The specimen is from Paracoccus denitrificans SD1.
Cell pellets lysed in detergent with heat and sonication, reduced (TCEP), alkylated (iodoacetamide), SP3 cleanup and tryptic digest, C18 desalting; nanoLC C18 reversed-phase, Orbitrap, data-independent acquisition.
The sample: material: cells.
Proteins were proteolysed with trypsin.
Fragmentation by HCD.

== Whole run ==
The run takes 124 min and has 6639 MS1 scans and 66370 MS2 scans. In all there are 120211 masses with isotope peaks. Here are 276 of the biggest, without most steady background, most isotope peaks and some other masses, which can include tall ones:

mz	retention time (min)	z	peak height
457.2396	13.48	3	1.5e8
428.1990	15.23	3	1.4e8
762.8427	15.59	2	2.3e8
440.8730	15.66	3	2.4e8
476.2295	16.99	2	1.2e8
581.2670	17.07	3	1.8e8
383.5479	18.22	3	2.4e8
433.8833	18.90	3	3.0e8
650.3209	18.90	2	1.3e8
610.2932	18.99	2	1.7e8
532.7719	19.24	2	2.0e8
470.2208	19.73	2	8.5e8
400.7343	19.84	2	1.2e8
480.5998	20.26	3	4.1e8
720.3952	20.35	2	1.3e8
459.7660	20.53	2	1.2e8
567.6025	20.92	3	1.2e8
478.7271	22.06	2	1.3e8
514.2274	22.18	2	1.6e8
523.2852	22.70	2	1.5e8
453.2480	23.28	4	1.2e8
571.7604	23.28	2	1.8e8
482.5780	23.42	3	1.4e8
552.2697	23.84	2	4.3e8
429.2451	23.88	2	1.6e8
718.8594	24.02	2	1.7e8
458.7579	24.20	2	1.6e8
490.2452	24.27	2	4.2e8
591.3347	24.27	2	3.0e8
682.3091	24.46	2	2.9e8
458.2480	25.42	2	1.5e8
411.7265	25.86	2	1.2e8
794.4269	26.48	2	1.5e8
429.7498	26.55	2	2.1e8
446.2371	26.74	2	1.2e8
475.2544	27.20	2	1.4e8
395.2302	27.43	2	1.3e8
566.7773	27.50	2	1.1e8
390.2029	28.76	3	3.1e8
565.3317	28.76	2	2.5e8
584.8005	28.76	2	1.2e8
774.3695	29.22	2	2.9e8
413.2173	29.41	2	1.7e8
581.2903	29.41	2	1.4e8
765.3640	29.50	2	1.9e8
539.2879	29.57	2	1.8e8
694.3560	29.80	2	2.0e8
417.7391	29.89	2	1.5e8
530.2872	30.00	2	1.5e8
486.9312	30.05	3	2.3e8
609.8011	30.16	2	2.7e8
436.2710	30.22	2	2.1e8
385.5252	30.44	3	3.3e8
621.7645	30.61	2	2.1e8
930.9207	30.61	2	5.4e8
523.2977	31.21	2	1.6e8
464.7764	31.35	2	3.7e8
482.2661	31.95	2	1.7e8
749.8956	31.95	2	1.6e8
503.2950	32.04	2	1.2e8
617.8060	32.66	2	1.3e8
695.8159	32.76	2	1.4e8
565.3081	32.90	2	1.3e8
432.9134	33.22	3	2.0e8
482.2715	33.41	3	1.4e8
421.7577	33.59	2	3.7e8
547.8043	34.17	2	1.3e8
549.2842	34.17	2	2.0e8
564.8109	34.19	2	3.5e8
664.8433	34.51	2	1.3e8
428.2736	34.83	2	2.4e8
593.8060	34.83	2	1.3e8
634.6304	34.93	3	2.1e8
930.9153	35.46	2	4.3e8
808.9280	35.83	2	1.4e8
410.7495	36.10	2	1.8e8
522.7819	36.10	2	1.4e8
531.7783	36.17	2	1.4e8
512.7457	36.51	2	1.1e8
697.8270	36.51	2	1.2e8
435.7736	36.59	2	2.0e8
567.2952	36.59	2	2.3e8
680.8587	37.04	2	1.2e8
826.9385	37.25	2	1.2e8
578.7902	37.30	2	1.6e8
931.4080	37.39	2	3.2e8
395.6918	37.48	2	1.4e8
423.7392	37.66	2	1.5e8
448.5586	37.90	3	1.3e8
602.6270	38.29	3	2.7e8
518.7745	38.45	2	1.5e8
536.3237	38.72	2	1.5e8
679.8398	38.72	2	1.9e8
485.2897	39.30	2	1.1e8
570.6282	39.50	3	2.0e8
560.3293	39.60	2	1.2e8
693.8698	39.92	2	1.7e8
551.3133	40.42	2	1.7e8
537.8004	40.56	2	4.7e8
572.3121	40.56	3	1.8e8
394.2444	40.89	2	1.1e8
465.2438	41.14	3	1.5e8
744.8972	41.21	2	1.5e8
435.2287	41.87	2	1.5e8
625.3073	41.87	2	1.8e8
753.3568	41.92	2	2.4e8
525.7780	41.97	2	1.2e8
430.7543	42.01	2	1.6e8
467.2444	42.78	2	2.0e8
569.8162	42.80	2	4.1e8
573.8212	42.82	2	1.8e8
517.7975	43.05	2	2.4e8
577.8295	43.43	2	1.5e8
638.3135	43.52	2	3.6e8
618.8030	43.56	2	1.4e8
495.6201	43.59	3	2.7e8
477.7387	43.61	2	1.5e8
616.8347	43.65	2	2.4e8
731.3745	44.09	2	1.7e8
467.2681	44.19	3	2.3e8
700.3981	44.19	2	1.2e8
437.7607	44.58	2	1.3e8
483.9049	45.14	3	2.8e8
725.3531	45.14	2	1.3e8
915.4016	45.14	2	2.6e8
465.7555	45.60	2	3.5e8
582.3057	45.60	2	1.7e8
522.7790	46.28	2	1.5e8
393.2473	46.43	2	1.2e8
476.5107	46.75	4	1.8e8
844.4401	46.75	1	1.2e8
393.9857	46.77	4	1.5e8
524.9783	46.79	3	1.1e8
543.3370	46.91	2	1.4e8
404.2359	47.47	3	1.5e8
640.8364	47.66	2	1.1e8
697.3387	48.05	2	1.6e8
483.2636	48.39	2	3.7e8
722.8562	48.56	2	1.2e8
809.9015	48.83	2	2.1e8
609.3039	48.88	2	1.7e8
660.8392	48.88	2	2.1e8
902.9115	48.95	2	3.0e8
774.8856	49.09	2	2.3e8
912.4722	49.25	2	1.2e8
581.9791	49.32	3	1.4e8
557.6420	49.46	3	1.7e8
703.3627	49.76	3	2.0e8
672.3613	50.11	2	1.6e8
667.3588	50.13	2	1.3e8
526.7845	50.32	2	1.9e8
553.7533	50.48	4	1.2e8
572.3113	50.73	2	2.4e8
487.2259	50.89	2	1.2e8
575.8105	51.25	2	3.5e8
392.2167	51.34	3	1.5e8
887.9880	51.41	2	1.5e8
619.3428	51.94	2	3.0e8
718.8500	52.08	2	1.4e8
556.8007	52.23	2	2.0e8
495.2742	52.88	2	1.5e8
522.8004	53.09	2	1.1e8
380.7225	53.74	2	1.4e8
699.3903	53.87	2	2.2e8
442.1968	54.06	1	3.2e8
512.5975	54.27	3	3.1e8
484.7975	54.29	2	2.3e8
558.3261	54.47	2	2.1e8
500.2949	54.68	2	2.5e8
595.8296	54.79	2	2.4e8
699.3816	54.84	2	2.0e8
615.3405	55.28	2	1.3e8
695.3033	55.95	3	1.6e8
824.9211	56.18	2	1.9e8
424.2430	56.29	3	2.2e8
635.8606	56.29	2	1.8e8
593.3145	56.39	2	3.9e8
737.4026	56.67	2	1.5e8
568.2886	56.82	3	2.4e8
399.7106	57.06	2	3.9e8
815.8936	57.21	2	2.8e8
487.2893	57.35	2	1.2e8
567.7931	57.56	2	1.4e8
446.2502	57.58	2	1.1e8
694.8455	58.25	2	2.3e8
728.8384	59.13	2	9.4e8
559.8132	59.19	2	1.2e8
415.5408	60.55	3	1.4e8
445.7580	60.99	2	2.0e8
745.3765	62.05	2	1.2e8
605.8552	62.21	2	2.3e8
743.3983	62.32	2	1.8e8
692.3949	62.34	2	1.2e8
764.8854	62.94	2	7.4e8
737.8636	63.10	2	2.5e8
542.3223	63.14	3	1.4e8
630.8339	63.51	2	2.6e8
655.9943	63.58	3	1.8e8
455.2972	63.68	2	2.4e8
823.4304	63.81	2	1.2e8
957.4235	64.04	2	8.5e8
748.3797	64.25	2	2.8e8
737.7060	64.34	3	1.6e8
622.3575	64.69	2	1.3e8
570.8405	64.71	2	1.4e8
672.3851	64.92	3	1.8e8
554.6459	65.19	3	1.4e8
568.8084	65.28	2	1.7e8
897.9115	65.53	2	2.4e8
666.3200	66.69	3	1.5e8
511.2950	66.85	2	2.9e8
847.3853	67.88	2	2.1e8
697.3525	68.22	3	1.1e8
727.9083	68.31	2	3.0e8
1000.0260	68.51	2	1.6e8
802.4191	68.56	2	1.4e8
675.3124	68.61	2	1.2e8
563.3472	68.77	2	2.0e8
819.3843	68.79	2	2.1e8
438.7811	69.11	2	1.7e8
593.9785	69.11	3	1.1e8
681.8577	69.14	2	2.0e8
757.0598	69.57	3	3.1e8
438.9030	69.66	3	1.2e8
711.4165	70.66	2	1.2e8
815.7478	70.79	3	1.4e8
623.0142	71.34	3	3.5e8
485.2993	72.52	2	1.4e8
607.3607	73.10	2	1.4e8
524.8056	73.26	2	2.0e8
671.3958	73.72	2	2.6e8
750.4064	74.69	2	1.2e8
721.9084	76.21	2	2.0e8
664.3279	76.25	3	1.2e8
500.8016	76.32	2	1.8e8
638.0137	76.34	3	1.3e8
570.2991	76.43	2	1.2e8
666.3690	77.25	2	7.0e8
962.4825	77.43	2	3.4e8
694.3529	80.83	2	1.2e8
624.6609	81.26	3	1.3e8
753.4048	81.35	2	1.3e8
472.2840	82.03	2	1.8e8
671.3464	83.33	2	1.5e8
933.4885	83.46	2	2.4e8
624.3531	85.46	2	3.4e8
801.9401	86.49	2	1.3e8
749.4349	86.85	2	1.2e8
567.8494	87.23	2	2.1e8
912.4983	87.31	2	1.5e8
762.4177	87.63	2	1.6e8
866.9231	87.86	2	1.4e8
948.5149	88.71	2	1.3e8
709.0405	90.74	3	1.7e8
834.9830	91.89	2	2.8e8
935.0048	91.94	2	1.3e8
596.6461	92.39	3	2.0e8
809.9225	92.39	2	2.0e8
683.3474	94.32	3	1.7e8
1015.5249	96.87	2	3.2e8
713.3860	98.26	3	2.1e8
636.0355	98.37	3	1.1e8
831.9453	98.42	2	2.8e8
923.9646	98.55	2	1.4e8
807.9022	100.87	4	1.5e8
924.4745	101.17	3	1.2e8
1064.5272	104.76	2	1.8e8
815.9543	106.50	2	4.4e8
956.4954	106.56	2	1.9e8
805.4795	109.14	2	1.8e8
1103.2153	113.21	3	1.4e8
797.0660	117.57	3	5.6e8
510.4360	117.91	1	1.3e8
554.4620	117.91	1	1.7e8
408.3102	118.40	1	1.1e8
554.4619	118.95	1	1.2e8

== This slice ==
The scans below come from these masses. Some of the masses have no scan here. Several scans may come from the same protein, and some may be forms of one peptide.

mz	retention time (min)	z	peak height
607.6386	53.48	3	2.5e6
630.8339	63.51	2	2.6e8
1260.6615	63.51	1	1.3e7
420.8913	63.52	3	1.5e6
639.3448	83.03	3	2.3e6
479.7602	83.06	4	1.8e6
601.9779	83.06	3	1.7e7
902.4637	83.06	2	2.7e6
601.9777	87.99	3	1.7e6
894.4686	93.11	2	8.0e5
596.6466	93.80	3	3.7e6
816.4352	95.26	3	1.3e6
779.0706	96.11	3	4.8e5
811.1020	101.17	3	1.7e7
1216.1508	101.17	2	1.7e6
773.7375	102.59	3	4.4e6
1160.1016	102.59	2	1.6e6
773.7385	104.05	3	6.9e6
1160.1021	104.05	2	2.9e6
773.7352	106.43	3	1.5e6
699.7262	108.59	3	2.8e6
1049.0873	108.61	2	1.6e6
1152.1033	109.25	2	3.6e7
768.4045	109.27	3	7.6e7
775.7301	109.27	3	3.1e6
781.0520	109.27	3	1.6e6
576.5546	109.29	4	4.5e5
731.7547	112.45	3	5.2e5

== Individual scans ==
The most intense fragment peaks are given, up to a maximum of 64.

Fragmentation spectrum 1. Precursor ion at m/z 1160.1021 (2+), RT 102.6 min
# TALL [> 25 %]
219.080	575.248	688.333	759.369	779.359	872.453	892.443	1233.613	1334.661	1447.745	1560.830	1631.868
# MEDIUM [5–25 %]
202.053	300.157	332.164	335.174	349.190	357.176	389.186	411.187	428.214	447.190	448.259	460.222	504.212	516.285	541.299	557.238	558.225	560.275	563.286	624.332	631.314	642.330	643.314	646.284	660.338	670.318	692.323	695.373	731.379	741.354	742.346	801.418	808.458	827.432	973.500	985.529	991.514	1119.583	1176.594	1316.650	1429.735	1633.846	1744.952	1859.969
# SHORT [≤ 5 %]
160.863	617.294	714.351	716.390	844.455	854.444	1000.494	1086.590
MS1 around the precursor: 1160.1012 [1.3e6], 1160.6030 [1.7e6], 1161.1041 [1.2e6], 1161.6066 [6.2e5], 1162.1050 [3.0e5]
Assignments:
ion	m/z
y3 +GMK	335.174
y4 +L	448.259
y5 +D	563.286
y6 +E	692.323
y7 +S	779.359
y8 +I	892.443
y9 +V	991.514
y11 +GQ	1176.594
y12 +G	1233.613
y13 +T	1334.661
y14 +L	1447.745
y15 +I	1560.830
y16 +A	1631.868
y17 +I	1744.952
y18 +D	1859.969
b2 +AM(ox)	219.080
b3 +L	332.164
b4 +Q	460.222
b5 +D	575.248
b6 +I	688.333
b7 +A	759.369
b8 +I	872.453
b9 +L	985.529
b10 +T	1086.590
y9-H2O	973.500
y13-H2O	1316.650
y14-H2O	1429.735
b5-H2O	557.238
b5-NH3	558.225
b6-CH4SO	624.332
b6-H2O	670.318
b7-CH4SO	695.373
b7-H2O	741.354
b7-NH3	742.346
b8-CH4SO	808.458
b8-H2O	854.444
a6	660.338
a7	731.379
a8	844.455
DIA internal	300.157
LQD internal	357.176
M(ox)LQ internal	389.186
QDIA internal	428.214
M(ox)LQD internal	504.212
Possible peptides: {"AM(ox)LQDIAILTGGQVISEDLGMK": "99%"}
From: Chaperonin GroEL (groEL1, A1B877)

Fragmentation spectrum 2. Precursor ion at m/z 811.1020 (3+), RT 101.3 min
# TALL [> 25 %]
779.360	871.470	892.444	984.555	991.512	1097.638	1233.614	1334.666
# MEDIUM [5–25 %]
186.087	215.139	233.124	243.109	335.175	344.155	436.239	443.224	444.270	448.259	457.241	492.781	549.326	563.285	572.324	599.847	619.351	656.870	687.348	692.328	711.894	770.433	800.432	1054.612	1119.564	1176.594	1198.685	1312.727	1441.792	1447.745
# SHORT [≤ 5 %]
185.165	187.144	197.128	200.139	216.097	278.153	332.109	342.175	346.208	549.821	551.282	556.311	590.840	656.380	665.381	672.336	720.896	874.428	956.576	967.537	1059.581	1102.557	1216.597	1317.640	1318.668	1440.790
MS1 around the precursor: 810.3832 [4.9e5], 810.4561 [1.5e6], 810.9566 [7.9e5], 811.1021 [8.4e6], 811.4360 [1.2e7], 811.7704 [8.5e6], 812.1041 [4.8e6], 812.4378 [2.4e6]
Compared with scan 1, this peptide measures about 112.09 Da heavier. Recurring here: that scan's y6, y7, y8, y9, y11, y12, y13 and y14. Shifted by that mass: scan 1's b4 to 572.324 (b5 here), b5 to 687.348 (b6 here), b6 to 800.432 (b7 here), b7 to 871.470 (b8 here), b8 to 984.555 (b9 here).
Assignments:
ion	m/z
y2 +MK	278.153
y3 +G	335.175
y4 +L	448.259
y5 +D	563.285
y6 +E	692.328
y7 +S	779.360
y8 +I	892.444
y9 +V	991.512
y10 +Q	1119.564
y11 +G	1176.594
y12 +G	1233.614
y13 +T	1334.666
y14 +L	1447.745
b2 +KA	200.139
b5 +MLQ	572.324
b6 +D	687.348
b7 +I	800.432
b8 +A	871.470
b8++	436.239
b9 +I	984.555
b9++	492.781
b10 +L	1097.638
b10++	549.326
b11 +T	1198.685
b11++	599.847
b13 +GG	1312.727
b13++	656.870
b14 +Q	1440.790
b14++	720.896
b15++ +V	770.433
y8-H2O	874.428
y10-H2O++	551.282
y12-NH3	1216.597
y13-NH3	1317.640
b11-H2O++	590.840
b12-H2O++	619.351
b14-H2O++	711.894
GQ internal	186.087
LT-CO internal	187.144
LT-H2O internal	197.128
LT internal	215.139
TGG internal	216.097
GGQ internal	243.109
SED internal	332.109
GGQV internal	342.175
TGGQ internal	344.155
b14 M+1	1441.792
Possible peptides: {"KAMLQDIAILTGGQVISEDLGMK": "99%"}
From: Chaperonin GroEL (groEL1, A1B877)

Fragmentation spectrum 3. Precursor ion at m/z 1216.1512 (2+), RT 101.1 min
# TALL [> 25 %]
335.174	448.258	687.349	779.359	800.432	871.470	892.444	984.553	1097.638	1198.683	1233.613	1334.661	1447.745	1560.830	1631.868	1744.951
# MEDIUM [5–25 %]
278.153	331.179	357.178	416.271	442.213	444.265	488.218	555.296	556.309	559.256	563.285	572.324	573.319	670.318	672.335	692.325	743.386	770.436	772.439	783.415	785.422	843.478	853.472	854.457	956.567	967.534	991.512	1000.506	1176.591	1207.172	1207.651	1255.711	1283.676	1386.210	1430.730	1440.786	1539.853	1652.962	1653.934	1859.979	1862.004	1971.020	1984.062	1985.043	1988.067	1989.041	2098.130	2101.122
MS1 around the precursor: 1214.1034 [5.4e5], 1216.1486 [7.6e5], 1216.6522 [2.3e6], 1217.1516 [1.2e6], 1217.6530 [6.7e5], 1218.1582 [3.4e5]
Same neutral mass as scan 2, in a different charge state and at about the same time. Recurring here: that scan's y6, y7, y8, y9, y11, y12, y13 and y14.
Assignments:
ion	m/z
y2 +MK	278.153
y3 +G	335.174
y4 +L	448.258
y5 +D	563.285
y6 +E	692.325
y7 +S	779.359
y8 +I	892.444
y9 +V	991.512
y11 +GQ	1176.591
y12 +G	1233.613
y13 +T	1334.661
y14 +L	1447.745
y15 +I	1560.830
y16 +A	1631.868
y17 +I	1744.951
y18 +D	1859.979
y20 +LQ	2101.122
b3 +KAM	331.179
b4 +L	444.265
b5 +Q	572.324
b6 +D	687.349
b7 +I	800.432
b8 +A	871.470
b9 +I	984.553
b10 +L	1097.638
b11 +T	1198.683
b12 +G	1255.711
b14 +GQ	1440.786
b15 +V	1539.853
b15++	770.436
y14-NH3	1430.730
y19-NH3	1971.020
b5-NH3	555.296
b6-NH3	670.318
b9-NH3	967.534
a4	416.271
a7	772.439
a8	843.478
LQD internal	357.178
MLQD internal	488.218
Possible peptides: {"KAMLQDIAILTGGQVISEDLGMK": "99%"}
From: Chaperonin GroEL (groEL1, A1B877)

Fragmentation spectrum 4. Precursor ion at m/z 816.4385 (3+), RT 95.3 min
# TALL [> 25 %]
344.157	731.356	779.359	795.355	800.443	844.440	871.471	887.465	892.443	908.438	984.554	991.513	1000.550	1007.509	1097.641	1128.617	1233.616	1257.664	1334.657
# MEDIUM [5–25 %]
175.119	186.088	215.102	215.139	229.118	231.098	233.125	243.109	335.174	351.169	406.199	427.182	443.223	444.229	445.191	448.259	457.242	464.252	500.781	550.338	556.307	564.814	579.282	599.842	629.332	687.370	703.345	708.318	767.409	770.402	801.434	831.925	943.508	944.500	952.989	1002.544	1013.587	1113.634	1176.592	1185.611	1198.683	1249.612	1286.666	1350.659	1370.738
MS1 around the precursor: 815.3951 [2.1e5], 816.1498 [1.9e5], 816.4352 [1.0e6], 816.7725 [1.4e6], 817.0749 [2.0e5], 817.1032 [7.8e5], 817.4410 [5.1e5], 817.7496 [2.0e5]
Relative to scan 3, the neutral mass is about 16.01 Da heavier. Shared peaks include scan 3's b7, b8, b9, b10 and b11. Shifted by that mass: that scan's y4 to 464.252, y5 to 579.282, y6 to 708.318, y7 to 795.355, y8 to 908.438.
Assignments:
ion	m/z
y3 +GM(ox)K	351.169
y4 +L	464.252
y5 +D	579.282
y6 +E	708.318
y7 +S	795.355
y8 +I	908.438
y9 +V	1007.509
y12 +GGQ	1249.612
y13 +T	1350.659
b7	800.443
b8 +A	871.471
b9 +I	984.554
b10 +L	1097.641
b11 +T	1198.683
b11++	599.842
y7-CH4SO	731.356
y8-CH4SO	844.440
y9-CH4SO	943.508
y12-CH4SO	1185.611
y13-CH4SO	1286.666
b6-H2O++	335.174
GGQ internal	243.109
TGGQ internal	344.157
AMLQ internal	444.229
ISED internal	445.191
Possible peptides: {"KAMLQDIAILTGGQVISEDLGM(ox)K": "80%", "KAM(ox)LQDIAILTGGQVISEDLGMK": "10%"}
The doubt is over which residue is modified.
From: Chaperonin GroEL (groEL1, A1B877)

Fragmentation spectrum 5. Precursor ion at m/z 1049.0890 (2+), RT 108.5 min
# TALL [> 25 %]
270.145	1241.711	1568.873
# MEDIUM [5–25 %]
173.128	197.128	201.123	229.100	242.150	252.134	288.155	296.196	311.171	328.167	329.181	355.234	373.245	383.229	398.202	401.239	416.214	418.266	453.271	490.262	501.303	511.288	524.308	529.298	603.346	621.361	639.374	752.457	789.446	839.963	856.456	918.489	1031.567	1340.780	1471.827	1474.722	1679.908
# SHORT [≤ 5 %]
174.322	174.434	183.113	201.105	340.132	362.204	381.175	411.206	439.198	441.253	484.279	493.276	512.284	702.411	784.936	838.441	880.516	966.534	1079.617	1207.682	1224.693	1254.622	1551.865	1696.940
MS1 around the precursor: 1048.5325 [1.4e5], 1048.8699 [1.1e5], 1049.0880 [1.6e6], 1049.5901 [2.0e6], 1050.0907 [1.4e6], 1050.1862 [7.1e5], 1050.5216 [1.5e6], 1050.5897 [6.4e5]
Assignments:
ion	m/z
y3 +SQK	362.204
y4 +Q	490.262
y5 +I	603.346
y6 +V	702.411
y7 +S	789.446
y8 +E	918.489
y9 +L	1031.567
y11 +PL	1241.711
y11++	621.361
y12 +V	1340.780
y13 +M	1471.827
y14 +P	1568.873
y14++	784.936
y15 +Q	1696.940
b2 +LS	201.123
b3 +S	288.155
b4 +L	401.239
b5 +Q	529.298
b8 +PMV	856.456
y11-NH3	1224.693
y15-NH3	1679.908
y15-H2O++	839.963
b2-H2O	183.113
b3-H2O	270.145
b4-H2O	383.229
b5-H2O	511.288
a2	173.128
a4	373.245
a5	501.303
VP internal	197.128
PM-CO internal	201.105
PM internal	229.100
LQ internal	242.150
SLQ-H2O internal	311.171
PMV internal	328.167
SLQ internal	329.181
SSLQ internal	416.214
MVPL internal	441.253
PLLE internal	453.271
PLLESV internal	639.374
Possible peptides: {"LSSLQPMVPLLESVIQSQK": "99%"}
From: Chaperonin GroEL (groEL1, A1B877)

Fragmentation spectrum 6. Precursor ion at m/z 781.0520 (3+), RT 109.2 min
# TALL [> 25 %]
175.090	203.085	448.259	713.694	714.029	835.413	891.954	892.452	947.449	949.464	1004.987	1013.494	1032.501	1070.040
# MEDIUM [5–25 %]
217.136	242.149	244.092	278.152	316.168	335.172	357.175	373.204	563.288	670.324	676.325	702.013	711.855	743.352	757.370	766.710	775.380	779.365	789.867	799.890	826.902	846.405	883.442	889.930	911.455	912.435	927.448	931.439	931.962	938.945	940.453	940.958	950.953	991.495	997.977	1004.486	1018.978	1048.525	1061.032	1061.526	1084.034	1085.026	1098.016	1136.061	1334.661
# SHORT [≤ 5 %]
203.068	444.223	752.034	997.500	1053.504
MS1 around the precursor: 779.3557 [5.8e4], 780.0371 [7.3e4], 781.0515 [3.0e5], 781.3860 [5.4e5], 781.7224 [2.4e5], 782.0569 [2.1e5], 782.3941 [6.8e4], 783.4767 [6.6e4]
Assignments: none
Possible peptides: no confident match

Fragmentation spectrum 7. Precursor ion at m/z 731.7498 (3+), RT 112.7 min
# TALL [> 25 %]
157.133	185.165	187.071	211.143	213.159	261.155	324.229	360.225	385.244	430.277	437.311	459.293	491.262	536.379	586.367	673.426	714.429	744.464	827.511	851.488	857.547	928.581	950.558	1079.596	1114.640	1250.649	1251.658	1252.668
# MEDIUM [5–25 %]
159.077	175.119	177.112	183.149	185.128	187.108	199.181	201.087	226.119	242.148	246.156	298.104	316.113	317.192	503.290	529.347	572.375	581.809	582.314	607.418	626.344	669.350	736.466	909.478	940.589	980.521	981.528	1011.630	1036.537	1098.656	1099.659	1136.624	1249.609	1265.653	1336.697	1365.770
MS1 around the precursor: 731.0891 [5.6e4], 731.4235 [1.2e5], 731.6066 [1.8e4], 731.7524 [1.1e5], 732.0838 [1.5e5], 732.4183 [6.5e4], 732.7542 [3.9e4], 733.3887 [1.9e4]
Assignments:
ion	m/z
y2 +NK	261.155
y3 +V	360.225
y4 +V	459.293
y5 +L	572.375
y6 +T	673.426
y7 +A	744.464
y8 +L	857.547
y9 +A	928.581
y11 +GE	1114.640
b2 +PL	211.143
b3 +L	324.229
b4 +I	437.311
b5 +V	536.379
b6 +A	607.418
b7 +E	736.466
b8 +D	851.488
b9 +V	950.558
b10 +E	1079.596
b11 +G	1136.624
b12 +E	1265.653
b13 +A	1336.697
a2	183.149
AL-CO internal	157.133
EG-CO internal	159.077
AL internal	185.128
IV-CO internal	185.165
EG internal	187.071
AE internal	201.087
IV internal	213.159
AED-H2O internal	298.104
AED internal	316.113
ATLV internal	385.244
Possible peptides: {"PLLIVAEDVEGEALATLVVNK": "99%"}
From: Chaperonin GroEL (groEL1, A1B877)

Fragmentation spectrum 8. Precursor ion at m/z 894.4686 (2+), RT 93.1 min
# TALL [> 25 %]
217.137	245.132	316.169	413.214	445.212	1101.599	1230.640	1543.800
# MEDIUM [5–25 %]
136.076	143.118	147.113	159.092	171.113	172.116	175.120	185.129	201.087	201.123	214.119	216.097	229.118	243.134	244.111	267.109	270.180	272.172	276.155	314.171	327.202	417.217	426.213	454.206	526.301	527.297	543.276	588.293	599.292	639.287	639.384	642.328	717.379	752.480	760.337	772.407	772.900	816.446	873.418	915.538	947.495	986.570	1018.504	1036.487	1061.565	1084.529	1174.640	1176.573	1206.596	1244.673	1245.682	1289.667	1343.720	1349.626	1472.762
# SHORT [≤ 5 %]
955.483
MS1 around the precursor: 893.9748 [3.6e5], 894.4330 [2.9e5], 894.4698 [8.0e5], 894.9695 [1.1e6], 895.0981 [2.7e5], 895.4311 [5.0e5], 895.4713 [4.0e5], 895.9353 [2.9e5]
Assignments:
ion	m/z
y1 +K	147.113
y2 +E	276.155
y3 +H	413.214
y4 +L	526.301
y5 +L	639.384
y7 +YI	915.538
y8 +A	986.570
y9 +D	1101.599
y10 +E	1230.640
y11 +L	1343.720
y12 +E	1472.762
y13 +A	1543.800
y13++	772.407
b2 +MI	245.132
b3 +A	316.169
b4 +E	445.212
a2	217.137
a4	417.217
IA internal	185.129
AE internal	201.087
EL internal	243.134
HE internal	267.109
IAE internal	314.171
immonium Y	136.076
Possible peptides: {"MIAELEDAYILLHEK": "99%"}
From: Chaperonin GroEL (groEL1, A1B877)

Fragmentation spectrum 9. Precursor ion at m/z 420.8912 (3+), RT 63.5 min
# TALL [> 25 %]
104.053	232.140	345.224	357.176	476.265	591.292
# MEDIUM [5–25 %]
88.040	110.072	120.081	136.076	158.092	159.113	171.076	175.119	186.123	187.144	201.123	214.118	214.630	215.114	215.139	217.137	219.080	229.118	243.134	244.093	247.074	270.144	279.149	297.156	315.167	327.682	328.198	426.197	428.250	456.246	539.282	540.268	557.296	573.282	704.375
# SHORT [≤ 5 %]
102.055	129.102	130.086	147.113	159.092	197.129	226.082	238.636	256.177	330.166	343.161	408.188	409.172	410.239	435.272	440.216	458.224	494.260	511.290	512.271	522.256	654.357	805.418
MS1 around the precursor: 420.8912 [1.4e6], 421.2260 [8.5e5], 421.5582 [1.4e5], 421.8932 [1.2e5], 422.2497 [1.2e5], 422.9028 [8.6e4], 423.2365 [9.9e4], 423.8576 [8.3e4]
Assignments:
ion	m/z
y1 +R	175.119
y2 +G	232.140
y3 +L	345.224
y4 +M	476.265
y4++	238.636
y5 +D	591.292
y6 +I	704.375
y7 +T	805.418
b2 +LE	243.134
b3 +N	357.176
b4 +V	456.246
b5 +T	557.296
y1-NH3	158.092
y2-NH3	215.114
y3-NH3	328.198
y5-H2O	573.282
b5-H2O	539.282
b5-NH3	540.268
a2	215.139
a4	428.250
NV-CO internal	186.123
VT internal	201.123
NV internal	214.118
DM-CO internal	219.080
EN-H2O internal	226.082
ID internal	229.118
EN internal	244.093
DM internal	247.074
NVT-H2O internal	297.156
NVT internal	315.167
TID internal	330.166
ENV internal	343.161
immonium D	88.040
immonium E	102.055
immonium M	104.053
Possible peptides: {"LENVTIDMLGR": "99%"}
From: Chaperonin GroEL (groEL1, A1B877)

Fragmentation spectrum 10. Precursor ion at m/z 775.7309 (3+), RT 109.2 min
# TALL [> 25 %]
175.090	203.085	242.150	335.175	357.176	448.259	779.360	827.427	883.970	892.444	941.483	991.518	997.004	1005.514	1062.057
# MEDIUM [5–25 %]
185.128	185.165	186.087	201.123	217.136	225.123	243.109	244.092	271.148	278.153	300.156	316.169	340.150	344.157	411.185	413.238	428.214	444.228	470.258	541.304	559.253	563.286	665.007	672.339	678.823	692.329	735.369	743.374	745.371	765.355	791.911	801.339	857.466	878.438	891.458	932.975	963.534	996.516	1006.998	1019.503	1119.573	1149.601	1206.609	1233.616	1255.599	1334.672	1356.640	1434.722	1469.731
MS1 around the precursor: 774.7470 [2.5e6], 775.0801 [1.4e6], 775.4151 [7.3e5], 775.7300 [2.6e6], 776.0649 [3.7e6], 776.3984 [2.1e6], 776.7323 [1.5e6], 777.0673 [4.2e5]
Assignments: none
Possible peptides: no peptide assigned

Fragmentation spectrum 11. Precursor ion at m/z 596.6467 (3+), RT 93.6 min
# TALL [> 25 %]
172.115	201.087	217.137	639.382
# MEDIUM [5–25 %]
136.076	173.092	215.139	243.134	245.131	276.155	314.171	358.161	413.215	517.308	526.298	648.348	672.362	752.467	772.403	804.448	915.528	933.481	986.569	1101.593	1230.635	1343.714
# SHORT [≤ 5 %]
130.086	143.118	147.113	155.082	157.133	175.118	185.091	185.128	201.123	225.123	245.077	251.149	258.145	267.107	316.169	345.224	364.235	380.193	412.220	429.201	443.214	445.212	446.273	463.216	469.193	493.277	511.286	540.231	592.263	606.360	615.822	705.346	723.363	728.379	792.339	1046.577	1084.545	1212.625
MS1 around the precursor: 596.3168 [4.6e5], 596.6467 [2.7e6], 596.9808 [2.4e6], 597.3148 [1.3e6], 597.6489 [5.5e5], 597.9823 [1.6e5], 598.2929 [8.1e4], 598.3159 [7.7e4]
Same neutral mass as scan 8, at another charge. Recurring here: that scan's y4, y5, y7, y8, y9, y10, y11 and y13++.
Assignments:
ion	m/z
y1 +K	147.113
y2 +E	276.155
y3 +H	413.215
y4 +L	526.298
y5 +L	639.382
y6 +I	752.467
y7 +Y	915.528
y8 +A	986.569
y9 +D	1101.593
y10 +E	1230.635
y10++	615.822
y11 +L	1343.714
y11++	672.362
y13++ +AE	772.403
b2 +MI	245.131
b3 +A	316.169
b4 +E	445.212
y1-NH3	130.086
y2-H2O	258.145
y10-H2O	1212.625
a2	217.137
IA-CO internal	157.133
AE-CO internal	173.092
IA internal	185.128
AE internal	201.087
EL-CO internal	215.139
EL-H2O internal	225.123
EL internal	243.134
ED internal	245.077
LH internal	251.149
HE internal	267.107
IAE internal	314.171
LED internal	358.161
LLH internal	364.235
LHE internal	380.193
AELE internal	443.214
DAYI internal	463.216
LLHE internal	493.277
immonium Y	136.076
Possible peptides: {"MIAELEDAYILLHEK": "99%"}
From: Chaperonin GroEL (groEL1, A1B877)

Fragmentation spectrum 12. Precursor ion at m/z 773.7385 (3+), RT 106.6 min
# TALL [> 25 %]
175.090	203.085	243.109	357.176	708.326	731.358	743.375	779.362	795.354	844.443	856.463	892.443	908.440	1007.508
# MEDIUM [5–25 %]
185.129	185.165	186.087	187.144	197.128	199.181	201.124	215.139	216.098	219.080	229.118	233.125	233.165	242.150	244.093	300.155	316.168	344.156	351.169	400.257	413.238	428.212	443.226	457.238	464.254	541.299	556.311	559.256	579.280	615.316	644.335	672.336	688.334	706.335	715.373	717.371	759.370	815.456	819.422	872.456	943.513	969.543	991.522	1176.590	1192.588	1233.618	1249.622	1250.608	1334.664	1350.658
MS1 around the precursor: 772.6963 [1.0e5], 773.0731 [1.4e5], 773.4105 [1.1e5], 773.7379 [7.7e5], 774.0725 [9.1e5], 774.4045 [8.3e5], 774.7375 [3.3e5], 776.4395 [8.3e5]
Assignments:
ion	m/z
y3 +GM(ox)K	351.169
y4 +L	464.254
y5 +D	579.280
y6 +E	708.326
y7 +S	795.354
y8 +I	908.440
y9 +V	1007.508
y11 +GQ	1192.588
y13 +TG	1350.658
b2 +AM	203.085
b3 +L	316.168
b5 +QD	559.256
b6 +I	672.336
b7 +A	743.375
b8 +I	856.463
b9 +L	969.543
y4-CH4SO	400.257
y7-CH4SO	731.358
y8-CH4SO	844.443
y9-CH4SO	943.513
y17-NH3++	872.456
a2	175.090
IA internal	185.129
GQ internal	186.087
LT-CO internal	187.144
LT-H2O internal	197.128
IS internal	201.124
LT internal	215.139
TGG internal	216.098
DI internal	229.118
LQ internal	242.150
GGQ internal	243.109
QD internal	244.093
DIA internal	300.155
TGGQ internal	344.156
LQD internal	357.176
DIAI internal	413.238
QDIA internal	428.212
Possible peptides: {"AMLQDIAILTGGQVISEDLGM(ox)K": "99%"}
From: Chaperonin GroEL (groEL1, A1B877)

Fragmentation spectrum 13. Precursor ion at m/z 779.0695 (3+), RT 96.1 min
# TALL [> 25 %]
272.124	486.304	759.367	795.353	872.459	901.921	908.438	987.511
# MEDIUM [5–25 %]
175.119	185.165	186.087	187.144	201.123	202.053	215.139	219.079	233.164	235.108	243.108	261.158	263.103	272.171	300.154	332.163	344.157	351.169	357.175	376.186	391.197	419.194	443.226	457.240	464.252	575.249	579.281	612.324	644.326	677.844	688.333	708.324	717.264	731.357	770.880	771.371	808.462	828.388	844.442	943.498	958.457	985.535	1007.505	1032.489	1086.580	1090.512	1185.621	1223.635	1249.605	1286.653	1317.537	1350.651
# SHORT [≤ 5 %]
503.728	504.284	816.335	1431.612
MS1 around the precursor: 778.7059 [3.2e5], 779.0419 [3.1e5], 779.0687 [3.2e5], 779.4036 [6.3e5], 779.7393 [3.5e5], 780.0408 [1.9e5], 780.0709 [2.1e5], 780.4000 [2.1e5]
Relative to scan 12, the neutral mass is about 15.99 Da heavier. Recurring here: that scan's y3, y4, y5, y6, y7, y8, y9 and y13. Shifted by that mass: scan 12's b2 to 219.079, b3 to 332.163, b5 to 575.249, b6 to 688.333, b7 to 759.367.
Assignments:
ion	m/z
y3 +GM(ox)K	351.169
y4 +L	464.252
y5 +D	579.281
y6 +E	708.324
y7 +S	795.353
y8 +I	908.438
y9 +V	1007.505
y12 +GGQ	1249.605
y13 +T	1350.651
b2 +AM(ox)	219.079
b3 +L	332.163
b5 +QD	575.249
b6 +I	688.333
b7 +A	759.367
b8 +I	872.459
b9 +L	985.535
b10 +T	1086.580
y6-CH4SO	644.326
y7-CH4SO	731.357
y8-CH4SO	844.442
y13-CH4SO	1286.653
GGQ internal	243.108
DIA internal	300.154
TGGQ internal	344.157
LQD internal	357.175
Possible peptides: {"AM(ox)LQDIAILTGGQVISEDLGM(ox)K": "99%"}
From: Chaperonin GroEL (groEL1, A1B877)
Probably mixed in: GVDFIFDGEMHVDSALDPTIR, charge 3, m/z 778.71; its peaks: y1 175.119, b3 272.124, b4 419.194, y4 486.304, y9 987.511, y11 1223.635

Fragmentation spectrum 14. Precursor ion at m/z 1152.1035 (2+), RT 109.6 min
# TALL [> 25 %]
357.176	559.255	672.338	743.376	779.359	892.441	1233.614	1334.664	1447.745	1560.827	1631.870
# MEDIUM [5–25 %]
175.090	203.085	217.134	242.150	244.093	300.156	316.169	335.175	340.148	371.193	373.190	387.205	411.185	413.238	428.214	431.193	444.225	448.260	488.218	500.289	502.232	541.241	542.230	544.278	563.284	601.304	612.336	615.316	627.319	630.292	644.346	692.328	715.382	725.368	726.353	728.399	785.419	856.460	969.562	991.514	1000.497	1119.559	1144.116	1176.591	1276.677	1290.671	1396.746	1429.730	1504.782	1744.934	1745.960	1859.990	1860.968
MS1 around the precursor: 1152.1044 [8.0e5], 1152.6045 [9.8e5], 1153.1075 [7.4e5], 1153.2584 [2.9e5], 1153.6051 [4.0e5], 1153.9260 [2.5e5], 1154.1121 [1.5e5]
Against scan 1, this peptide measures about 16.00 Da lighter. The peaks in common include that scan's y9, y11, y12, y13, y14, y15, y16 and y18. Moved by the same mass: that scan's b2 to 203.085, b3 to 316.169, b4 to 444.225, b5 to 559.255, b6 to 672.338.
Assignments:
ion	m/z
y3 +GMK	335.175
y4 +L	448.260
y5 +D	563.284
y6 +E	692.328
y7 +S	779.359
y8 +I	892.441
y9 +V	991.514
y11 +GQ	1176.591
y12 +G	1233.614
y13 +T	1334.664
y14 +L	1447.745
y15 +I	1560.827
y16 +A	1631.870
y18 +DI	1859.990
b2 +AM	203.085
b3 +L	316.169
b4 +Q	444.225
b5 +D	559.255
b6 +I	672.338
b7 +A	743.376
b8 +I	856.460
y14-H2O	1429.730
b5-H2O	541.241
b5-NH3	542.230
b7-H2O	725.368
b7-NH3	726.353
a2	175.090
a6	644.346
a7	715.382
LQ internal	242.150
QD internal	244.093
DIA internal	300.156
LQD internal	357.176
MLQ internal	373.190
DIAI internal	413.238
QDIA internal	428.214
MLQD internal	488.218
Possible peptides: {"AMLQDIAILTGGQVISEDLGMK": "99%"}
From: Chaperonin GroEL (groEL1, A1B877)

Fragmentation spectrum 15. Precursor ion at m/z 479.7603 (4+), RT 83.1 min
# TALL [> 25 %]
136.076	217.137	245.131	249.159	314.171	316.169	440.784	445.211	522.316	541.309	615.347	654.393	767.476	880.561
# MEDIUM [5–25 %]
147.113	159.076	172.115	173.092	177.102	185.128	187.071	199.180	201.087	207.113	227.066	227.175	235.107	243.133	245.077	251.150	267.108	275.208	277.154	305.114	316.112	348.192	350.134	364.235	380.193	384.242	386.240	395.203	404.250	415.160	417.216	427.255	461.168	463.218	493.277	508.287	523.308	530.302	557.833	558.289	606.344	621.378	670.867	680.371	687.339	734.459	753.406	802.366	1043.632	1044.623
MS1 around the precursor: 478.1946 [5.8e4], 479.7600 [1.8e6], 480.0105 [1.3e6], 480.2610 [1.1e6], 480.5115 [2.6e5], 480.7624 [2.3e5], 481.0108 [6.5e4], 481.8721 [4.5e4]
Relative to scan 8, this peptide measures about 128.09 Da heavier. Shared peaks include that scan's b2, b3, b4 and y1. Moved by the same mass: scan 8's y2 to 404.250 (y3 here), y3 to 541.309 (y4 here), y4 to 654.393 (y5 here), y5 to 767.476 (y6 here), y7 to 1043.632 (y8 here).
Assignments:
ion	m/z
y1 +K	147.113
y2 +K	275.208
y3 +E	404.250
y4 +H	541.309
y5 +L	654.393
y6 +L	767.476
y6++	384.242
y7 +I	880.561
y7++	440.784
y8 +Y	1043.632
y8++	522.316
y9++ +A	557.833
y10++ +D	615.347
b2 +MI	245.131
b3 +A	316.169
b4 +E	445.211
b6 +LE	687.339
b7 +D	802.366
y3-H2O	386.240
y10-H2O++	606.344
y11-H2O++	670.867
a2	217.137
a4	417.216
DA-CO internal	159.076
AE-CO internal	173.092
IA internal	185.128
DA internal	187.071
IL-CO internal	199.180
AE internal	201.087
AY-CO internal	207.113
ED-H2O internal	227.066
IL internal	227.175
AY internal	235.107
EL internal	243.133
ED internal	245.077
YI-CO internal	249.159
LH internal	251.150
HE internal	267.108
YI internal	277.154
IAE internal	314.171
EDA internal	316.112
AYI internal	348.192
DAY internal	350.134
LLH internal	364.235
LHE internal	380.193
HEK internal	395.203
IAEL internal	427.255
DAYI internal	463.218
LLHE internal	493.277
LHEK internal	508.287
immonium Y	136.076
Possible peptides: {"MIAELEDAYILLHEKK": "99%"}
From: Chaperonin GroEL (groEL1, A1B877)

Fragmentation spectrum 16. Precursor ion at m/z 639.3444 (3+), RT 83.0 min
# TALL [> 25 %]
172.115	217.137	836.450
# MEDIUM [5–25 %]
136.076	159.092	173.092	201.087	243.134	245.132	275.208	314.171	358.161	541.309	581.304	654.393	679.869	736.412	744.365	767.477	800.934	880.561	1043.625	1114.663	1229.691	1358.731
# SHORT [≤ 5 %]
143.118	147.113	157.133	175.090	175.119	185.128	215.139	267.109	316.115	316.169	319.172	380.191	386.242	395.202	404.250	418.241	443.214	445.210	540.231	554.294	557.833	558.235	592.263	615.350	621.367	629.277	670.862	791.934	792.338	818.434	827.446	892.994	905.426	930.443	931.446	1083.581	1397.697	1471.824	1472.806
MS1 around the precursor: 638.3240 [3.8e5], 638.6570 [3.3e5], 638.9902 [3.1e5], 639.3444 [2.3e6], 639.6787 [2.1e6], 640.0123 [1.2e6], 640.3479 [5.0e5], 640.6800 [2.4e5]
Same neutral mass as scan 15, in a different charge state and at about the same time. The peaks in common include scan 15's y3, y4, y5, y6, y7, y8, y9++ and y10++.
Assignments:
ion	m/z
y1 +K	147.113
y2 +K	275.208
y3 +E	404.250
y4 +H	541.309
y5 +L	654.393
y6 +L	767.477
y7 +I	880.561
y8 +Y	1043.625
y9 +A	1114.663
y9++	557.833
y10 +D	1229.691
y10++	615.350
y11 +E	1358.731
y11++	679.869
y12 +L	1471.824
y12++	736.412
y13++ +E	800.934
y14++ +A	836.450
y15++ +I	892.994
b2 +MI	245.132
b3 +A	316.169
b4 +E	445.210
y3-H2O	386.242
y11-H2O++	670.862
y13-H2O++	791.934
y14-H2O++	827.446
a2	217.137
IA-CO internal	157.133
AE-CO internal	173.092
IA internal	185.128
AE internal	201.087
EL-CO internal	215.139
EL internal	243.134
HE internal	267.109
IAE internal	314.171
EDA internal	316.115
LED internal	358.161
LHE internal	380.191
HEK internal	395.202
AELE internal	443.214
immonium Y	136.076
Possible peptides: {"MIAELEDAYILLHEKK": "99%"}
From: Chaperonin GroEL (groEL1, A1B877)

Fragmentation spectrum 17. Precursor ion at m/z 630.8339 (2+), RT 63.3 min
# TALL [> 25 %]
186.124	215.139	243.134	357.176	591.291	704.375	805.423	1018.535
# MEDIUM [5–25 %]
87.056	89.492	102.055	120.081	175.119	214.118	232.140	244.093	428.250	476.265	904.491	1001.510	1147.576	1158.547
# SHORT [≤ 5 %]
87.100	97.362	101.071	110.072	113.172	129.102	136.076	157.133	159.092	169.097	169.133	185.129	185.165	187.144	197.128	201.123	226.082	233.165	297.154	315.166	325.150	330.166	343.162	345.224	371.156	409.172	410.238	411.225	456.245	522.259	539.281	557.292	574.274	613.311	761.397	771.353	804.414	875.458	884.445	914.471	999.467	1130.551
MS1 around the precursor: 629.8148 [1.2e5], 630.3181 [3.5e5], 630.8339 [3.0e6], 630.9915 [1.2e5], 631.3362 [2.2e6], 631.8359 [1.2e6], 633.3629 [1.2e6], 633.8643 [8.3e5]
Same neutral mass as scan 9, at another charge and at about the same time. The peaks in common include that scan's b5, y1, y2, y3, y4, y5, y6 and y7.
Assignments:
ion	m/z
y1 +R	175.119
y2 +G	232.140
y3 +L	345.224
y4 +M	476.265
y5 +D	591.291
y6 +I	704.375
y7 +T	805.423
y8 +V	904.491
y9 +N	1018.535
y10 +E	1147.576
b2 +LE	243.134
b3 +N	357.176
b4 +V	456.245
b5 +T	557.292
y9-NH3	1001.510
y10-NH3	1130.551
b5-H2O	539.281
a2	215.139
a4	428.250
NV-CO internal	186.124
VT internal	201.123
NV internal	214.118
EN-H2O internal	226.082
EN internal	244.093
NVT-H2O internal	297.154
NVT internal	315.166
ENV-H2O internal	325.150
TID internal	330.166
ENV internal	343.162
immonium N	87.056
immonium E	102.055
Possible peptides: {"LENVTIDMLGR": "99%"}
From: Chaperonin GroEL (groEL1, A1B877)

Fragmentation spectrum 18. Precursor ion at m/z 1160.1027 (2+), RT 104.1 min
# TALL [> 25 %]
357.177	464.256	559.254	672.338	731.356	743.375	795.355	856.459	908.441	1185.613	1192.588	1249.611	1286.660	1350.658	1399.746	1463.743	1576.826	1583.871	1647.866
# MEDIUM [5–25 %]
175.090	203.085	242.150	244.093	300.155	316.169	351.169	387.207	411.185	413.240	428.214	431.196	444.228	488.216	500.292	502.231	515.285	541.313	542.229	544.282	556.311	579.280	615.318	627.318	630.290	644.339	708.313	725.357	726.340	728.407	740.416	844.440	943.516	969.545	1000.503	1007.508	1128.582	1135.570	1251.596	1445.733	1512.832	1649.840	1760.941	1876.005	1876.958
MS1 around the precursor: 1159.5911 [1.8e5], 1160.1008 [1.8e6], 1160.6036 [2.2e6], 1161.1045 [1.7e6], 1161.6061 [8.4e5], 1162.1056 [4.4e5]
The same neutral mass as scan 12, at another charge, but 3 min earlier. Shared peaks include that scan's y3, y4, y5, y7, y8, y9, y11 and y13.
Assignments:
ion	m/z
y3 +GM(ox)K	351.169
y4 +L	464.256
y5 +D	579.280
y7 +SE	795.355
y8 +I	908.441
y9 +V	1007.508
y10 +Q	1135.570
y11 +G	1192.588
y12 +G	1249.611
y13 +T	1350.658
y14 +L	1463.743
y15 +I	1576.826
y16 +A	1647.866
y17 +I	1760.941
b2 +AM	203.085
b3 +L	316.169
b4 +Q	444.228
b5 +D	559.254
b6 +I	672.338
b7 +A	743.375
b8 +I	856.459
b9 +L	969.545
y5-CH4SO	515.285
y7-CH4SO	731.356
y8-CH4SO	844.440
y12-CH4SO	1185.613
y13-CH4SO	1286.660
y14-CH4SO	1399.746
y14-H2O	1445.733
y15-CH4SO	1512.832
y16-CH4SO	1583.871
b5-NH3	542.229
a2	175.090
a6	644.339
LQ internal	242.150
QD internal	244.093
DIA internal	300.155
LQD internal	357.177
DIAI internal	413.240
QDIA internal	428.214
MLQD internal	488.216
Possible peptides: {"AMLQDIAILTGGQVISEDLGM(ox)K": "99%"}
From: Chaperonin GroEL (groEL1, A1B877)

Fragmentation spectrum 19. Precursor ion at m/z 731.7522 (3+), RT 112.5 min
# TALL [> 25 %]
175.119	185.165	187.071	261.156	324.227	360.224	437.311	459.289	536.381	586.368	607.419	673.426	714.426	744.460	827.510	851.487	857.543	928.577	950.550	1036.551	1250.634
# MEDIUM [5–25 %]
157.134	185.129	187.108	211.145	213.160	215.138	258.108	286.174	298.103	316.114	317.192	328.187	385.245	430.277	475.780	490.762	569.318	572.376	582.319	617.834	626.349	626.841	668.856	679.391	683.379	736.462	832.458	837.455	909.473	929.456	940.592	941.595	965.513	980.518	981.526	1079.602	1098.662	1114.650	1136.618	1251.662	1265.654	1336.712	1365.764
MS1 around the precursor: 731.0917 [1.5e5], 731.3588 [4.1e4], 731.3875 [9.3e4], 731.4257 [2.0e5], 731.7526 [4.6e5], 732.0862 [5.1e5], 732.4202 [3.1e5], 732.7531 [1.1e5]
The same precursor as scan 7 and at about the same time. The peaks in common include scan 7's y3, y4, y5, y6, y7, y8, y9 and y11.
Assignments:
ion	m/z
y2 +NK	261.156
y3 +V	360.224
y4 +V	459.289
y5 +L	572.376
y6 +T	673.426
y7 +A	744.460
y8 +L	857.543
y9 +A	928.577
y11 +GE	1114.650
b2 +PL	211.145
b3 +L	324.227
b4 +I	437.311
b5 +V	536.381
b6 +A	607.419
b7 +E	736.462
b8 +D	851.487
b9 +V	950.550
b10 +E	1079.602
b11 +G	1136.618
b12 +E	1265.654
b13 +A	1336.712
AL-CO internal	157.134
AL internal	185.129
IV-CO internal	185.165
EG internal	187.071
IV internal	213.160
TL internal	215.138
GEA internal	258.108
LAT internal	286.174
AED-H2O internal	298.103
AED internal	316.114
ATLV internal	385.245
Possible peptides: {"PLLIVAEDVEGEALATLVVNK": "99%"}
From: Chaperonin GroEL (groEL1, A1B877)

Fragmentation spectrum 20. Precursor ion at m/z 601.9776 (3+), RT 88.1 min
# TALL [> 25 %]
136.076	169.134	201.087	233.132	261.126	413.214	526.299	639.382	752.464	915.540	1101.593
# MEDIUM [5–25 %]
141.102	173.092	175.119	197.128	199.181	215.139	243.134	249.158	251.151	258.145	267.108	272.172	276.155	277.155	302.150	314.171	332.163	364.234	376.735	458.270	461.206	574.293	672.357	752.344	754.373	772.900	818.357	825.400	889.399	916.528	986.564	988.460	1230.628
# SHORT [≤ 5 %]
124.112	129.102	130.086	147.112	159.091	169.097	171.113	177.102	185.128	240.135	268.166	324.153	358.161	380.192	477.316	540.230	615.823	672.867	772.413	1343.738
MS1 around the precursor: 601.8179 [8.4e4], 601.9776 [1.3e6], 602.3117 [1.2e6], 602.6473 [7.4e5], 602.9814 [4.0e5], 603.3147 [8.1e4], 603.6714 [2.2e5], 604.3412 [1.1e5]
Compared with scan 8, this peptide measures about 15.99 Da heavier. The peaks in common include that scan's y4, y5, y7, y8, y9, y10, y11 and y13++. Shifted by that mass: scan 8's b2 to 261.126, b3 to 332.163, b4 to 461.206.
Assignments:
ion	m/z
y1 +K	147.112
y2 +E	276.155
y3 +H	413.214
y4 +L	526.299
y5 +L	639.382
y6 +I	752.464
y6++	376.735
y7 +Y	915.540
y7++	458.270
y8 +A	986.564
y9 +D	1101.593
y10 +E	1230.628
y10++	615.823
y11 +L	1343.738
y11++	672.357
y13++ +AE	772.413
b2 +M(ox)I	261.126
b3 +A	332.163
b4 +E	461.206
b5 +L	574.293
b7 +ED	818.357
b8 +A	889.399
y1-H2O	129.102
y1-NH3	130.086
y2-H2O	258.145
b2-CH4SO	197.128
b3-CH4SO	268.166
b8-CH4SO	825.400
b9-CH4SO	988.460
a2	233.132
AE-CO internal	173.092
IA internal	185.128
AE internal	201.087
EL-CO internal	215.139
EL internal	243.134
YI-CO internal	249.158
LH internal	251.151
HE internal	267.108
YI internal	277.155
IAE internal	314.171
LED internal	358.161
LLH internal	364.234
LHE internal	380.192
ILLH internal	477.316
immonium Y	136.076
Possible peptides: {"M(ox)IAELEDAYILLHEK": "99%"}
From: Chaperonin GroEL (groEL1, A1B877)

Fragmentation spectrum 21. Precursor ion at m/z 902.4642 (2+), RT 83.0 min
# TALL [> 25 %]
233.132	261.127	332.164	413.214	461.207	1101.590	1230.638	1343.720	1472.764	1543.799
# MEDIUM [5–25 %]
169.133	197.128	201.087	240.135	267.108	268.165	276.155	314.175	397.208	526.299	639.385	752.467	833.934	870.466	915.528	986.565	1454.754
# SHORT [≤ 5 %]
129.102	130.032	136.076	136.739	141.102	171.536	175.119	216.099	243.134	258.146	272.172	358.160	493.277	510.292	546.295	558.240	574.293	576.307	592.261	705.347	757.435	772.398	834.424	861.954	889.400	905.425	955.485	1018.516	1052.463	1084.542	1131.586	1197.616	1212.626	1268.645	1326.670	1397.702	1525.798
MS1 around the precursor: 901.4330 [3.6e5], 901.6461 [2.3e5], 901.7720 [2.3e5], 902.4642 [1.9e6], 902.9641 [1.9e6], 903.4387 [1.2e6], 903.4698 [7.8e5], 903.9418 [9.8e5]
The same neutral mass as scan 20, at another charge, but 5 min earlier. Recurring here: scan 20's y5, y6, y7, y8, y9, y10, y11 and y13++.
Assignments:
ion	m/z
y2 +EK	276.155
y3 +H	413.214
y4 +L	526.299
y5 +L	639.385
y6 +I	752.467
y7 +Y	915.528
y8 +A	986.565
y9 +D	1101.590
y10 +E	1230.638
y11 +L	1343.720
y12 +E	1472.764
y13 +A	1543.799
y13++	772.398
b2 +M(ox)I	261.127
b3 +A	332.164
b4 +E	461.207
b5 +L	574.293
b8 +EDA	889.400
b9 +Y	1052.463
y1-H2O	129.102
y2-H2O	258.146
y10-H2O	1212.626
y12-H2O	1454.754
y13-H2O	1525.798
b2-CH4SO	197.128
b3-CH4SO	268.165
b4-CH4SO	397.208
b5-CH4SO	510.292
a2	233.132
a5	546.295
parent-CH4SO++	870.466
AE internal	201.087
EL internal	243.134
HE internal	267.108
LED internal	358.160
LLHE internal	493.277
immonium Y	136.076
Possible peptides: {"M(ox)IAELEDAYILLHEK": "99%"}
From: Chaperonin GroEL (groEL1, A1B877)

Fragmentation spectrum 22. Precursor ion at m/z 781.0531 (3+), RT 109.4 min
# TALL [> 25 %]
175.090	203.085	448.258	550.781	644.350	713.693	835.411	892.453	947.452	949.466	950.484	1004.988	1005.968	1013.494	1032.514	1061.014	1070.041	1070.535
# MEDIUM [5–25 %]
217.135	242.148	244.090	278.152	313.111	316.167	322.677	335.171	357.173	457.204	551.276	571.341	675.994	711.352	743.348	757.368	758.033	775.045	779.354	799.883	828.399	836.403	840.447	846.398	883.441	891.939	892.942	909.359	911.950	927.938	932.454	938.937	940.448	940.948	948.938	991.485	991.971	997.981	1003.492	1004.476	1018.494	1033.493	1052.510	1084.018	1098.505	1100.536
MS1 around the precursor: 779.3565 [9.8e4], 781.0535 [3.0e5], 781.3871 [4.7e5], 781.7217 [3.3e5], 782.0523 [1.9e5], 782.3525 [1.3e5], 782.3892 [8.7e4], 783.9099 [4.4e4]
Assignments: none
Possible peptides: none found

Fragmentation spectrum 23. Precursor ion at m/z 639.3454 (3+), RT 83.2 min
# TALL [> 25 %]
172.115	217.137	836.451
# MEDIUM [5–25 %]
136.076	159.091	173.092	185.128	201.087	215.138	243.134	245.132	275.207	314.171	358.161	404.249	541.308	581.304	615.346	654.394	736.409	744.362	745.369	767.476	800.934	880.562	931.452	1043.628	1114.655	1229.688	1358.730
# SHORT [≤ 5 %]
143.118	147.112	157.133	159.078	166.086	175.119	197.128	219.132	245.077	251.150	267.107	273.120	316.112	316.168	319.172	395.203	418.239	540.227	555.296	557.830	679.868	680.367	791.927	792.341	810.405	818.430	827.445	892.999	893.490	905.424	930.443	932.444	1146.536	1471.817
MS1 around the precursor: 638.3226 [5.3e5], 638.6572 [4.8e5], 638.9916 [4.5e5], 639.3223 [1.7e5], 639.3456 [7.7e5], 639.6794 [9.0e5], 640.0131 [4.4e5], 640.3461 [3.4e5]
The same neutral mass as scan 15, at another charge and at about the same time. Recurring here: that scan's y3, y4, y5, y6, y7, y8, y9++ and y10++.
Assignments:
ion	m/z
y1 +K	147.112
y2 +K	275.207
y3 +E	404.249
y4 +H	541.308
y5 +L	654.394
y6 +L	767.476
y7 +I	880.562
y8 +Y	1043.628
y9 +A	1114.655
y9++	557.830
y10 +D	1229.688
y10++	615.346
y11 +E	1358.730
y11++	679.868
y12 +L	1471.817
y12++	736.409
y13++ +E	800.934
y14++ +A	836.451
y15++ +I	892.999
b2 +MI	245.132
b3 +A	316.168
y13-H2O++	791.927
y14-H2O++	827.445
a2	217.137
IA-CO internal	157.133
AE-CO internal	173.092
IA internal	185.128
AE internal	201.087
EL-CO internal	215.138
EL internal	243.134
ED internal	245.077
LH internal	251.150
HE internal	267.107
IAE internal	314.171
EDA internal	316.112
LED internal	358.161
HEK internal	395.203
immonium Y	136.076
Possible peptides: {"MIAELEDAYILLHEKK": "99%"}
From: Chaperonin GroEL (groEL1, A1B877)

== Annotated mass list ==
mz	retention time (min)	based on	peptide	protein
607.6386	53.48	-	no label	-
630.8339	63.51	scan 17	LENVTIDMLGR	groEL1
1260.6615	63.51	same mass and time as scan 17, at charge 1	LENVTIDMLGR	groEL1
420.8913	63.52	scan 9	LENVTIDMLGR	groEL1
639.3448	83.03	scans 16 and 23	MIAELEDAYILLHEKK	groEL1
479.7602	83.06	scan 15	MIAELEDAYILLHEKK	groEL1
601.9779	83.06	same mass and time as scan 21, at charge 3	M(ox)IAELEDAYILLHEK	groEL1
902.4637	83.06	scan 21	M(ox)IAELEDAYILLHEK	groEL1
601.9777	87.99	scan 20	M(ox)IAELEDAYILLHEK	groEL1
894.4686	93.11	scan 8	MIAELEDAYILLHEK	groEL1
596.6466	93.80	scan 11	MIAELEDAYILLHEK	groEL1
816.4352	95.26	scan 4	KAMLQDIAILTGGQVISEDLGM(ox)K (site uncertain)	groEL1
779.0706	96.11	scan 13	AM(ox)LQDIAILTGGQVISEDLGM(ox)K	groEL1
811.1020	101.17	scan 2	KAMLQDIAILTGGQVISEDLGMK	groEL1
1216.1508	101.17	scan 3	KAMLQDIAILTGGQVISEDLGMK	groEL1
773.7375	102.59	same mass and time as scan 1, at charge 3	AM(ox)LQDIAILTGGQVISEDLGMK	groEL1
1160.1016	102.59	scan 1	AM(ox)LQDIAILTGGQVISEDLGMK	groEL1
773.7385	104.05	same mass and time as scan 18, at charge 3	AMLQDIAILTGGQVISEDLGM(ox)K	groEL1
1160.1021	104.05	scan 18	AMLQDIAILTGGQVISEDLGM(ox)K	groEL1
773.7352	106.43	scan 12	AMLQDIAILTGGQVISEDLGM(ox)K	groEL1
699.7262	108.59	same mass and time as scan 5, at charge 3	LSSLQPMVPLLESVIQSQK	groEL1
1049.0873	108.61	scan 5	LSSLQPMVPLLESVIQSQK	groEL1
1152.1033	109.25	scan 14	AMLQDIAILTGGQVISEDLGMK	groEL1
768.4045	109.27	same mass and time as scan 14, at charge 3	AMLQDIAILTGGQVISEDLGMK	groEL1
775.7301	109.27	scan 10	no label	-
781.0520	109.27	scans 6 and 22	no label	-
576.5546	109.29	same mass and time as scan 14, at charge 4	AMLQDIAILTGGQVISEDLGMK	groEL1
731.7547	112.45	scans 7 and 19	PLLIVAEDVEGEALATLVVNK	groEL1

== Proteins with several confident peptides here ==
- Scans 1, 2, 3, 4, 5, 7, 8, 9, 11, 12, 13, 14, 15, 16, 17, 18, 19, 20, 21 and 23: 7 peptides of Chaperonin GroEL (groEL1, A1B877). These scans cover residues 211-266 and 286-319 of its 545 residues.